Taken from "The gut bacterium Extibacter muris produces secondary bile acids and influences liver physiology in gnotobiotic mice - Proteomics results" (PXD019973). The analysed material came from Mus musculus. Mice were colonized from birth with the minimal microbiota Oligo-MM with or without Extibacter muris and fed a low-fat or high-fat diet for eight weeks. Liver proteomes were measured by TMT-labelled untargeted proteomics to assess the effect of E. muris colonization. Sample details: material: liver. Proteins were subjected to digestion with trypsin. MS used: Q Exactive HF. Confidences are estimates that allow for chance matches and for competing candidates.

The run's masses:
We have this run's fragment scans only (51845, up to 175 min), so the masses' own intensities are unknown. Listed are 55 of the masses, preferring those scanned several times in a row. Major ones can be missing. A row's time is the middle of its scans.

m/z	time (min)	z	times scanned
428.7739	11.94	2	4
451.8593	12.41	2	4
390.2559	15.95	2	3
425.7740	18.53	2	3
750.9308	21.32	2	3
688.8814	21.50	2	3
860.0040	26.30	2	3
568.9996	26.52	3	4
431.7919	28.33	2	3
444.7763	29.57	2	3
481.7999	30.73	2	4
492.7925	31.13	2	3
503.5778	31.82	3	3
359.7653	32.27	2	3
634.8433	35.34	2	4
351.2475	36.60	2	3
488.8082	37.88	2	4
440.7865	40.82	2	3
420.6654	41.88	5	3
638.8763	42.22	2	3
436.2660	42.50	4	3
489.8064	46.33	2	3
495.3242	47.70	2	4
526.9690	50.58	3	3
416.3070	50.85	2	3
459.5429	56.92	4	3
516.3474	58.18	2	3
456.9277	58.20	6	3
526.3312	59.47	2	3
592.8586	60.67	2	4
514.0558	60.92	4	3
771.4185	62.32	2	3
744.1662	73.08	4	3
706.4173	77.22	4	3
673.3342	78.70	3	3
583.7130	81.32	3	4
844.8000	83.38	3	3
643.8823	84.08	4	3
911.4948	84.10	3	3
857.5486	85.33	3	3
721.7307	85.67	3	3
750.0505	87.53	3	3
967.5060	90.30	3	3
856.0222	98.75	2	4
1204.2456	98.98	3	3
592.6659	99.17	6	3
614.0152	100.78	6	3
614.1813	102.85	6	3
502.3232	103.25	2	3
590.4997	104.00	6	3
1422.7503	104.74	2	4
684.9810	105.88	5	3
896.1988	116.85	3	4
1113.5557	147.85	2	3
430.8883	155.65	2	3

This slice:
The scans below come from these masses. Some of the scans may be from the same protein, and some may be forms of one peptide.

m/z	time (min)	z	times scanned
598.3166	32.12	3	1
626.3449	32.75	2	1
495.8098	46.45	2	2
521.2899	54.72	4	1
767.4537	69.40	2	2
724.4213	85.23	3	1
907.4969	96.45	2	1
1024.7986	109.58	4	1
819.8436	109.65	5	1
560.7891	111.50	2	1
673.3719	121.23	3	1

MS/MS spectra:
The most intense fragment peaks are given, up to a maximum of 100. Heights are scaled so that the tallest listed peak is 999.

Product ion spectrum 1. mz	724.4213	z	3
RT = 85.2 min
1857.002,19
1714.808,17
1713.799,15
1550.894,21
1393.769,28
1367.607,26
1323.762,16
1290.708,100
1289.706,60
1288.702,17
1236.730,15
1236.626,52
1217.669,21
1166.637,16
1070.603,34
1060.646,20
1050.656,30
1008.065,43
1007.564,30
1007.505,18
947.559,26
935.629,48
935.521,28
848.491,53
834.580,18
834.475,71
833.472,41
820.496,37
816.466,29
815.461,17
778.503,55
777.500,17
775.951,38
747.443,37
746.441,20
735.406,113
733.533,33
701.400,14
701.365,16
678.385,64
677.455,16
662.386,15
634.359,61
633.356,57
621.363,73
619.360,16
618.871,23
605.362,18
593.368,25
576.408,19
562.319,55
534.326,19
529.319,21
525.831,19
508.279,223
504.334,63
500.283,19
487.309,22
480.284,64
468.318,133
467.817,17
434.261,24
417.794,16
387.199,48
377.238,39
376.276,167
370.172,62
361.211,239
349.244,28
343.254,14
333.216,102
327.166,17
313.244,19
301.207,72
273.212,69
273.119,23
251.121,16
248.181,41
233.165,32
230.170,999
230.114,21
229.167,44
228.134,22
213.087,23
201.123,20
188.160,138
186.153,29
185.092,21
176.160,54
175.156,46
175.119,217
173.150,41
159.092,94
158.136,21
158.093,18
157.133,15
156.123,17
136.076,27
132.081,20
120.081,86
Shortlist:
#1 (+229.16)-MFIGGLSWDTTK(+229.16)K(+229.16) - secure, 99%
Annotation:
| m/z | ion |
|---|---|
| 230.170 | intact tag |
| 361.211 | b1 |
| 508.279 | b2 |
| 376.276 | y1 |
| 468.318 | y4^2+ |
| 735.406 | b5 |
| 333.216 | a1 |
| 159.092 | imm. W |
| 120.081 | imm. F |
| 621.363 | b3 |
| 480.284 | a2 |
| 678.385 | b4 |
| 848.491 | b6 |
| 1236.626 | b9 |
| 935.629 | y4 |
| 775.951 | y10^2+ |
| 747.443 | y9^2+ |
| 820.496 | a6 |
| 733.533 | y2 |
| 1050.656 | y5 |
| 935.521 | b7 |
| 593.368 | a3 |
| 618.871 | y6^2+ |
| 228.134 | internal IGG |
| 1550.894 | y10 |
| 525.831 | y5^2+ |
| 834.580 | y3 |
| 417.794 | y3^2+ |
| 1323.762 | y7 |
| 662.386 | y7^2+ |
| 1236.730 | y6 |
Probably mixed in: (+229.16)-FGQAISLLPDR, charge 2, m/z 723.42; its peaks: y1 175.119, y3 387.199, b2 434.261, y4 500.283, b3 562.319, b4 633.356, b5 746.441, b6 833.472

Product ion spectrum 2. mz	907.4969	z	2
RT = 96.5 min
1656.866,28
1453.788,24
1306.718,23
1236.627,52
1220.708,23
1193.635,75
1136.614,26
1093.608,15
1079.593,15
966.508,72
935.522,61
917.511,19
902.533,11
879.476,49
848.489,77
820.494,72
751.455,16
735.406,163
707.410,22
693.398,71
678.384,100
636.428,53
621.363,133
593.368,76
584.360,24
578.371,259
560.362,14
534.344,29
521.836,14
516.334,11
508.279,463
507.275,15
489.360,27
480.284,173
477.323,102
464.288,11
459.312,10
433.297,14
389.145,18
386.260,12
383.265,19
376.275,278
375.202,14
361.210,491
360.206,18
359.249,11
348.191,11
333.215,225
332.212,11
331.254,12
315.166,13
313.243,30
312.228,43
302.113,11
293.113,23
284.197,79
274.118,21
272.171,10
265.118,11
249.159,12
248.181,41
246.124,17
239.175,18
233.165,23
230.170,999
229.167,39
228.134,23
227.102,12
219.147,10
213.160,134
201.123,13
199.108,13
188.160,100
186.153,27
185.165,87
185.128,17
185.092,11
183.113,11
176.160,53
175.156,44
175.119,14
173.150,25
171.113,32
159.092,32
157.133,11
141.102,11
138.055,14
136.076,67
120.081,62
Against scan 1, the neutral mass is about 357.26 Da lighter. Recurring here: that scan's b2, b3, b4, b5, b6, b7, b9 and y1. Shifted by that mass: that scan's y3 to 477.323 (y2 here), y4 to 578.371 (y3 here), y5 to 693.398 (y4 here), y6 to 879.476 (y5 here), y7 to 966.508 (y6 here).
Shortlist:
#1 (+229.16)-MFIGGLSWDTTK(+229.16) - secure, 99%
Annotation:
| m/z | ion |
|---|---|
| 230.170 | intact tag |
| 361.210 | b1 |
| 508.279 | b2 |
| 376.275 | y1 |
| 578.371 | y3 |
| 333.215 | a1 |
| 480.284 | a2 |
| 735.406 | b5 |
| 621.363 | b3 |
| 477.323 | y2 |
| 678.384 | b4 |
| 848.489 | b6 |
| 593.368 | a3 |
| 1193.635 | y9 |
| 966.508 | y6 |
| 820.494 | a6 |
| 693.398 | y4 |
| 120.081 | imm. F |
| 935.522 | b7 |
| 1236.627 | b9 |
| 879.476 | y5 |
| 171.113 | internal IG |
| 159.092 | imm. W |
| 1136.614 | y8 |
| 1453.788 | y11 |
| 228.134 | internal IGG |
| 1306.718 | y10 |
| 707.410 | a5 |
| 274.118 | internal SW |
| 917.511 | b7-18 |
| 389.145 | internal SWD |
| 246.124 | internal SW-28 |
| 1079.593 | y7 |
| 560.362 | y3-18 |
| 375.202 | internal FIGG |
| 201.123 | internal LS |
| 315.166 | internal GGLS |
| 359.249 | y1-17 |
| 302.113 | internal WD |
| 183.113 | internal LS-18 |
| 459.312 | y2-18 |

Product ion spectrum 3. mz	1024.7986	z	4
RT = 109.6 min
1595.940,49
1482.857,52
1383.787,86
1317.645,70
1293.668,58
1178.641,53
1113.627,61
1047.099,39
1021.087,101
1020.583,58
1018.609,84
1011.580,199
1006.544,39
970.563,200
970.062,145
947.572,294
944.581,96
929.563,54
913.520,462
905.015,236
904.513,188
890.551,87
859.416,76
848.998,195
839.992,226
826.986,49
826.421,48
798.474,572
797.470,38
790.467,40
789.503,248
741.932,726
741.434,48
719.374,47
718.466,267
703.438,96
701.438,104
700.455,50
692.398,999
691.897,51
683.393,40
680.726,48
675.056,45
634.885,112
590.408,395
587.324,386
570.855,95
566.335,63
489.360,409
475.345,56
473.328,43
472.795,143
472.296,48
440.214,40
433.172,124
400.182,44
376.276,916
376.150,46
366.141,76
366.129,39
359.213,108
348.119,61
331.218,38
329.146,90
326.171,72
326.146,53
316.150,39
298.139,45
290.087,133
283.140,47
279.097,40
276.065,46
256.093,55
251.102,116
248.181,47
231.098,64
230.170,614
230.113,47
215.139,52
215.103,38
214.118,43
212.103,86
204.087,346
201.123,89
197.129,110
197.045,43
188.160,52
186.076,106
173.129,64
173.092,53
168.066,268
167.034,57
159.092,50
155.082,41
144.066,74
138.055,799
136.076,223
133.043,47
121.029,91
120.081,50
Shortlist:
#1 (+229.16)-ELDK(+229.16)PVQDVITELTAGGVDYSLDC(+57.02)AGTAQTLK(+229.16) picked at isotope +1 - secure, 99%
Annotation:
| m/z | ion |
|---|---|
| 692.398 | b8^2+ |
| 376.276 | y1 |
| 741.932 | b9^2+ |
| 230.170 | intact tag |
| 798.474 | b10^2+ |
| 913.520 | b12^2+ |
| 489.360 | y2 |
| 590.408 | y3 |
| 587.324 | b3 |
| 947.572 | y7 |
| 718.466 | y4 |
| 789.503 | y5 |
| 905.015 | b12-18^2+ isotope |
| 839.992 | b11-18^2+ |
| 136.076 | imm. Y |
| 970.563 | b13^2+ isotope |
| 1011.580 | b14-18^2+ |
| 848.998 | b11^2+ |
| 904.513 | b12-18^2+ |
| 970.062 | b13^2+ |
| 472.795 | b4^2+ |
| 251.102 | internal YS |
| 634.885 | b7^2+ |
| 197.129 | internal PV |
| 359.213 | b1 |
| 701.438 | y4-17 |
| 1021.087 | b14^2+ isotope |
| 944.581 | b4 |
| 570.855 | b6^2+ |
| 329.146 | internal GGVD |
| 201.123 | internal SL |
| 890.551 | y6 |
| 212.103 | internal QT-18 |
| 1383.787 | b8 |
| 1018.609 | y8 |
| 231.098 | internal TE |
| 173.129 | internal SL-28 |
| 348.119 | internal DYS-18 |
| 1020.583 | b14^2+ |
| 1293.668 | y10 |
| 929.563 | y7-18 |
| 1178.641 | y9 |
| 173.092 | internal TA |
| 215.139 | internal IT |
| 1482.857 | b9 |
| 700.455 | y4-18 |
| 1595.940 | b10 |
| 472.296 | b2 |
| 133.043 | imm. C(cam) |
| 230.113 | internal QT |
| 276.065 | internal DC(+57.02) |
| 298.139 | internal SLD-18 |
| 214.118 | internal GGV |
| 155.082 | internal TA-18 |
| 279.097 | internal DY |
| 440.214 | internal PVQD |
| 683.393 | b8-18^2+ |
| 1047.099 | b15-18^2+ |
| 366.129 | internal DYS |
| 316.150 | internal SLD |
| 215.103 | internal DV |
| 331.218 | a1 |

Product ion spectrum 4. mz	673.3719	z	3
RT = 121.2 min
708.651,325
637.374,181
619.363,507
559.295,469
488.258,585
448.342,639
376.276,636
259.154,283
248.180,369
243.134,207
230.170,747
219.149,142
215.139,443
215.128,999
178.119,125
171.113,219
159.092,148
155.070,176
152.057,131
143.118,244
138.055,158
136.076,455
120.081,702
Shortlist: no peptide assigned

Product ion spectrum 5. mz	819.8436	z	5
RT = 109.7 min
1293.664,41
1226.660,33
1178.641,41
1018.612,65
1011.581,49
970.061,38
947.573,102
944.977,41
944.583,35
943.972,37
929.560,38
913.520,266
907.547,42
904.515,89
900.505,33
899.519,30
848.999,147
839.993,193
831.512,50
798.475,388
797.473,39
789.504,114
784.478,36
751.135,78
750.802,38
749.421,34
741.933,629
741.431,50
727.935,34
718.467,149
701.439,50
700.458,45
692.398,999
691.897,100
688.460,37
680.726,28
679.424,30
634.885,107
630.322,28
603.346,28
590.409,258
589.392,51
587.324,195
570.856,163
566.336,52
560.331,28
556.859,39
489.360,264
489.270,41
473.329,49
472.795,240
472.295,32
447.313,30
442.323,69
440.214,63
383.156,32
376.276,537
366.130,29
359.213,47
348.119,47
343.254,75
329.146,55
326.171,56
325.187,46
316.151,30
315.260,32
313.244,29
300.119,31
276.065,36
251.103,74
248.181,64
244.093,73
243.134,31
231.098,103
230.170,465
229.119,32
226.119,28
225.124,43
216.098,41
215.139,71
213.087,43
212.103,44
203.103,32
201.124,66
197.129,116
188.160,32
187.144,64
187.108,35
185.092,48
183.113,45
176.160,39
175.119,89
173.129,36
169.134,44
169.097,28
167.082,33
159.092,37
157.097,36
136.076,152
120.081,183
Shortlist:
#1 (+229.16)-ELDK(+229.16)PVQDVITELTAGGVDYSLDC(+57.02)AGTAQTLK(+229.16) - secure, 99%
Annotation:
| m/z | ion |
|---|---|
| 692.398 | b8^2+ |
| 741.933 | b9^2+ |
| 376.276 | y1 |
| 230.170 | intact tag |
| 798.475 | b10^2+ |
| 913.520 | b12^2+ |
| 489.360 | y2 |
| 590.409 | y3 |
| 472.795 | b4^2+ |
| 587.324 | b3 |
| 839.993 | b11-18^2+ |
| 570.856 | b6^2+ |
| 136.076 | imm. Y |
| 718.467 | y4 |
| 848.999 | b11^2+ |
| 197.129 | internal PV |
| 789.504 | y5 |
| 634.885 | b7^2+ |
| 231.098 | internal TE |
| 947.573 | y7 |
| 904.515 | b12-18^2+ |
| 251.103 | internal YS |
| 244.093 | internal QD |
| 215.139 | internal IT |
| 201.124 | internal SL |
| 1018.612 | y8 |
| 187.144 | internal IT-28 |
| 440.214 | internal PVQD |
| 329.146 | internal GGVD |
| 701.439 | y4-17 |
| 1011.581 | b14-18^2+ |
| 348.119 | internal DYS-18 |
| 359.213 | b1 |
| 325.187 | internal PVQ |
| 700.458 | y4-18 |
| 183.113 | internal SL-18 |
| 169.134 | internal PV-28 |
| 225.124 | internal EL-18 |
| 213.087 | internal TE-18 |
| 1293.664 | y10 |
| 216.098 | internal QD-28 |
| 1178.641 | y9 |
| 929.560 | y7-18 |
| 970.061 | b13^2+ |
| 173.129 | internal SL-28 |
| 276.065 | internal DC(+57.02) |
| 157.097 | internal GV |
| 944.583 | b4 |
| 472.295 | b2 |
| 203.103 | internal TE-28 |
| 229.119 | internal LD |
| 243.134 | internal EL |
| 316.151 | internal SLD |
| 366.130 | internal DYS |

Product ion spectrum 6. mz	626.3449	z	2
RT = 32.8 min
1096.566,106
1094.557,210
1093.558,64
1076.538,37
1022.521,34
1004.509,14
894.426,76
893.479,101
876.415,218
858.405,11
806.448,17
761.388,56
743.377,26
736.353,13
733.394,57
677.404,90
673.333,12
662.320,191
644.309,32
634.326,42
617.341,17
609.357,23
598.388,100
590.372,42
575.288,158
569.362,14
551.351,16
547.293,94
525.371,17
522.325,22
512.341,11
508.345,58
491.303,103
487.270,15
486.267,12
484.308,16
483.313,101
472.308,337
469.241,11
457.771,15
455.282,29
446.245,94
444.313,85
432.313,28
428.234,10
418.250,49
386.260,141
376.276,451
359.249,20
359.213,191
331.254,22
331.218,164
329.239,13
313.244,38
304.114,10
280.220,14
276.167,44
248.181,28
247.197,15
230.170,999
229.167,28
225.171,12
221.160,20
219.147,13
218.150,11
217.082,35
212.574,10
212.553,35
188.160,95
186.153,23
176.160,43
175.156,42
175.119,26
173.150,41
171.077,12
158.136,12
Shortlist:
#1 (+229.16)-ESESVDK(+229.16) - secure, 99%
Annotation:
| m/z | ion |
|---|---|
| 230.170 | intact tag |
| 376.276 | y1 |
| 876.415 | b6 |
| 662.320 | b4 |
| 359.213 | b1 |
| 331.218 | a1 |
| 575.288 | b3 |
| 491.303 | y2 |
| 893.479 | y6 |
| 547.293 | a3 |
| 446.245 | b2 |
| 677.404 | y4 |
| 733.394 | a5 |
| 761.388 | b5 |
| 418.250 | a2 |
| 634.326 | a4 |
| 590.372 | y3 |
| 644.309 | b4-18 |
| 743.377 | b5-18 |
| 359.249 | y1-17 |
| 806.448 | y5 |
| 617.341 | precursor-18^2+ |
| 858.405 | b6-18 |
| 428.234 | b2-18 |
| 304.114 | internal SES |

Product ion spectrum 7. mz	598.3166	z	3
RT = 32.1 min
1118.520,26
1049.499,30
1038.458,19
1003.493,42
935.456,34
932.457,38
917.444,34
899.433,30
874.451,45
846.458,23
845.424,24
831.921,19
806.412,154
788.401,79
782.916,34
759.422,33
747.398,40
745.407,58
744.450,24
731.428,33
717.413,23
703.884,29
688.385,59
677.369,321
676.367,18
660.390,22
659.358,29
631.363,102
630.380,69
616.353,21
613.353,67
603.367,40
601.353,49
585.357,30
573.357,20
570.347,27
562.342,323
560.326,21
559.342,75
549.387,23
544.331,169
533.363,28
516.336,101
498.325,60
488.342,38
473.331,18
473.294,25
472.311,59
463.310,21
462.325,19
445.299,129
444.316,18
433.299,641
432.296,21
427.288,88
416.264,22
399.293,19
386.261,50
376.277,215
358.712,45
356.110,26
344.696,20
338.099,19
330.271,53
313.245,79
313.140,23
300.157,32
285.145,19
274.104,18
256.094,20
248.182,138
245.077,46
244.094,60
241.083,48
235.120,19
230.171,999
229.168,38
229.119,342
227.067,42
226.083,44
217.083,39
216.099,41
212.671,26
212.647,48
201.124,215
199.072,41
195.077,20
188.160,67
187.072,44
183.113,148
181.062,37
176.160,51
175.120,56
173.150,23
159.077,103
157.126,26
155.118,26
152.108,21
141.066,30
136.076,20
Shortlist:
#1 IDASK(+229.16)NEEDEGK(+229.16) - secure, 99%
Annotation:
| m/z | ion |
|---|---|
| 230.171 | intact tag |
| 433.299 | y2 |
| 229.119 | b2 |
| 562.342 | y3 |
| 677.369 | y4 |
| 201.124 | a2 |
| 376.277 | y1 |
| 544.331 | y3-18 |
| 806.412 | y5 |
| 631.363 | internal DASK(+229.16) |
| 516.336 | internal ASK(+229.16) |
| 788.401 | y5-18 |
| 559.342 | internal SK(+229.16)N |
| 630.380 | internal ASK(+229.16)N |
| 498.325 | internal ASK(+229.16)-18 |
| 688.385 | internal SK(+229.16)NE |
| 601.353 | internal K(+229.16)NE |
| 747.398 | y9^2+ |
| 782.916 | y10^2+ |
| 935.456 | y6 |
| 917.444 | y6-18 |
| 300.157 | b3 |
| 1049.499 | y7 |
| 659.358 | y4-18 |
| 703.884 | y8^2+ |
| 744.450 | b5 |
| 256.094 | internal DAS-18 |
| 831.921 | y11-17^2+ |
| 274.104 | internal DAS |

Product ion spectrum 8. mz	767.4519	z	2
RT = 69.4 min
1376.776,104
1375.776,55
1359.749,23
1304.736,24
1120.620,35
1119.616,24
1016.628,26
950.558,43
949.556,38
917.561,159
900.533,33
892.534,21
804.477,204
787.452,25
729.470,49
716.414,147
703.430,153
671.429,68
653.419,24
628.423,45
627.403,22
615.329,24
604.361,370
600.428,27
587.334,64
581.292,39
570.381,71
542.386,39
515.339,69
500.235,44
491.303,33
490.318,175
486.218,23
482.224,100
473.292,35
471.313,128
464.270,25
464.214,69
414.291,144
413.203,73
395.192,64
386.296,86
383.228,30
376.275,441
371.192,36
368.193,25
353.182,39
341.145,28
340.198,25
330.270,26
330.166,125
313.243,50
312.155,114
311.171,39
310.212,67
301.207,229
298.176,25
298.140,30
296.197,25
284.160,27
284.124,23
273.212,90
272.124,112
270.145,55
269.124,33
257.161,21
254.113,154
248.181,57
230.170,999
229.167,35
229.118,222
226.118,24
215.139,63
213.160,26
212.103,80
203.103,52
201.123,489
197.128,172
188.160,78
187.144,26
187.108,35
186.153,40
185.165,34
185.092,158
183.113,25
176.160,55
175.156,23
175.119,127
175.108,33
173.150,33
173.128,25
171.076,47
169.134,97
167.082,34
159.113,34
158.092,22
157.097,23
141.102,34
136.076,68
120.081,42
Shortlist:
#1 (+229.16)-AIGVTFPQDK(+229.16) - probable, 90%
Annotation:
| m/z | ion |
|---|---|
| 230.170 | intact tag |
| 376.275 | y1 |
| 301.207 | b1 |
| 716.414 | y4 |
| 414.291 | b2 |
| 471.313 | b3 |
| 273.212 | a1 |
| 386.296 | a2 |
| 570.381 | b4 |
| 671.429 | b5 |
| 120.081 | imm. F |
| 542.386 | a4 |
| 1120.620 | y8 |
| 473.292 | y2-18 |
| 491.303 | y2 |
| 653.419 | b5-18 |

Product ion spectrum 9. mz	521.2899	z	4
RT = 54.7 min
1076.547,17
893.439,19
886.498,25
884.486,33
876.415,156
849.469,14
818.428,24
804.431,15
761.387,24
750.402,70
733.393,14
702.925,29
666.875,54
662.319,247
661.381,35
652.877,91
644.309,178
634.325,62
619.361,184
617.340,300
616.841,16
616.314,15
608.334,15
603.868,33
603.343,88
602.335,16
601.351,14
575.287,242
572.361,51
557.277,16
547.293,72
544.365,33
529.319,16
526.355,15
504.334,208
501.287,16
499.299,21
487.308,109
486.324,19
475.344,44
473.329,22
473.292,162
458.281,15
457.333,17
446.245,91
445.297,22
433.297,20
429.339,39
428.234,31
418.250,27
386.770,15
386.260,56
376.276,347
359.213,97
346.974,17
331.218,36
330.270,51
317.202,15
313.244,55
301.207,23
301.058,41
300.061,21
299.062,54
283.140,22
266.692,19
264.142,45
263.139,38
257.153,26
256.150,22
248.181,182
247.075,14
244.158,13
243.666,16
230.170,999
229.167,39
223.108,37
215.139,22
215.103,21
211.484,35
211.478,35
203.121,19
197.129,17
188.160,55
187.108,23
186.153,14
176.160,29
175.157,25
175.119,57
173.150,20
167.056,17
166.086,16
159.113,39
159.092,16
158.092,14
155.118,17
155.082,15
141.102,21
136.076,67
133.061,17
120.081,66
Compared with scan 6, the neutral mass is about 830.46 Da heavier. Shared peaks include scan 6's b1, b2, b3, b4, b5, b6 and y1.
Shortlist:
#1 (+229.16)-ESESVDK(+229.16)VMDQK(+229.16) - secure, 99%
Annotation:
| m/z | ion |
|---|---|
| 230.170 | intact tag |
| 376.276 | y1 |
| 617.340 | b7^2+ |
| 662.319 | b4 |
| 575.287 | b3 |
| 504.334 | y2 |
| 619.361 | y3 |
| 644.309 | b4-18 |
| 473.292 | internal DK(+229.16) |
| 876.415 | b6 |
| 487.308 | y2-17 |
| 359.213 | b1 |
| 446.245 | b2 |
| 547.293 | a3 |
| 750.402 | y4 |
| 634.325 | a4 |
| 666.875 | b8^2+ |
| 572.361 | internal VDK(+229.16) |
| 429.339 | internal K(+229.16)V-28 |
| 159.113 | internal SV-28 |
| 331.218 | a1 |
| 661.381 | y7^2+ |
| 603.868 | y6^2+ |
| 428.234 | b2-18 |
| 418.250 | a2 |
| 761.387 | b5 |
| 187.108 | internal SV |
| 445.297 | internal DK(+229.16)-28 |
| 215.103 | internal VD |
| 486.324 | y2-18 |
| 457.333 | internal K(+229.16)V |
| 557.277 | b3-18 |
| 602.335 | y3-17 |
| 608.334 | b7-18^2+ |
| 601.351 | y3-18 |
| 247.075 | internal MD |
| 849.469 | y5 |
| 733.393 | a5 |
| 244.158 | y2-17^2+ |

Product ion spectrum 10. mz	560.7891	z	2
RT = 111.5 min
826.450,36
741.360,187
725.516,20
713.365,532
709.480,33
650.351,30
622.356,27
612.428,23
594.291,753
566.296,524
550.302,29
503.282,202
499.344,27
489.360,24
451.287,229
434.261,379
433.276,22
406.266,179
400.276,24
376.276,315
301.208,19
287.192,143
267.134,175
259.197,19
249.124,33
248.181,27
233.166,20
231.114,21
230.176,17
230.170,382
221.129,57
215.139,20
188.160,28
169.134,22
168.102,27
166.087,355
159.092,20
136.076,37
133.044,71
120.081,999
Shortlist:
#1 (+229.16)-GFC(+57.02)FITF - secure, 98%
Annotation:
| m/z | ion |
|---|---|
| 120.081 | imm. F |
| 594.291 | b3 |
| 713.365 | a4 |
| 566.296 | a3 |
| 230.170 | intact tag |
| 434.261 | b2 |
| 166.087 | y1 |
| 741.360 | b4 |
| 406.266 | a2 |
| 267.134 | y2 |
| 287.192 | b1 |
| 133.044 | imm. C(cam) |
| 249.124 | y2-18 |
| 215.139 | internal IT |
| 259.197 | a1 |

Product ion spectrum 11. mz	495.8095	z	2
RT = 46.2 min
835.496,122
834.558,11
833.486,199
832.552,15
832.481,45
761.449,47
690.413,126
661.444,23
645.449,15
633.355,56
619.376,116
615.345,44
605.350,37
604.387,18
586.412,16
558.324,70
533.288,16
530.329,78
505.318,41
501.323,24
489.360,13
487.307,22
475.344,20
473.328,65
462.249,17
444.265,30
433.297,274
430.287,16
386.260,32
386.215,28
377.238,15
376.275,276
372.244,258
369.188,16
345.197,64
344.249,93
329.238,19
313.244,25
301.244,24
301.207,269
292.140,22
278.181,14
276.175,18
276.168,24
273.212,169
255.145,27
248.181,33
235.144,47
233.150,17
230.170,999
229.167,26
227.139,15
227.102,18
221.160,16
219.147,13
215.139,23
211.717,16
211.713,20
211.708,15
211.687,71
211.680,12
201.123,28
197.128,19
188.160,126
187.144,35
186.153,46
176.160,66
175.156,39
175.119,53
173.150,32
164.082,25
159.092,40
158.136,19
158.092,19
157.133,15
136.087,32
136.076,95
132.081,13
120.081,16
Shortlist:
#1 (+229.16)-AISITTR - probable, 90%
Annotation:
| m/z | ion |
|---|---|
| 230.170 | intact tag |
| 301.207 | b1 |
| 273.212 | a1 |
| 690.413 | y6 |
| 473.328 | a3 |
| 175.119 | y1 |
| 276.168 | y2 |
| 501.323 | b3 |
| 158.092 | y1-17 |

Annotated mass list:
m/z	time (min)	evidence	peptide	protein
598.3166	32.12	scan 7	IDASK(+229.16)NEEDEGK(+229.16)	a variant or close relative of Hnrnpd
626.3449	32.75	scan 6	(+229.16)-ESESVDK(+229.16)	Hnrnpd
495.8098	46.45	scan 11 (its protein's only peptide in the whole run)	(+229.16)-AISITTR	Tas2r39 (rests on one peptide)
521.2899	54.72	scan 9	(+229.16)-ESESVDK(+229.16)VMDQK(+229.16)	Hnrnpd
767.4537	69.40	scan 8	(+229.16)-AIGVTFPQDK(+229.16)	Dhdh
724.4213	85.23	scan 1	(+229.16)-MFIGGLSWDTTK(+229.16)K(+229.16)	Hnrnpd
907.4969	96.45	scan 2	(+229.16)-MFIGGLSWDTTK(+229.16)	Hnrnpd
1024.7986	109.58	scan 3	(+229.16)-ELDK(+229.16)PVQDVITELTAGGVDYSLDC(+57.02)AGTAQTLK(+229.16) picked at isotope +1	Adh4
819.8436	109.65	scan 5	(+229.16)-ELDK(+229.16)PVQDVITELTAGGVDYSLDC(+57.02)AGTAQTLK(+229.16)	Adh4
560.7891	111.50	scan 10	(+229.16)-GFC(+57.02)FITF	Hnrnpd
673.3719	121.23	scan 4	unlabelled	-

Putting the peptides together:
- Scans 1, 2, 6, 7, 9 and 10: 6 peptides of Heterogeneous nuclear ribonucleoprotein D0 (Hnrnpd, Q60668) or of its close relatives.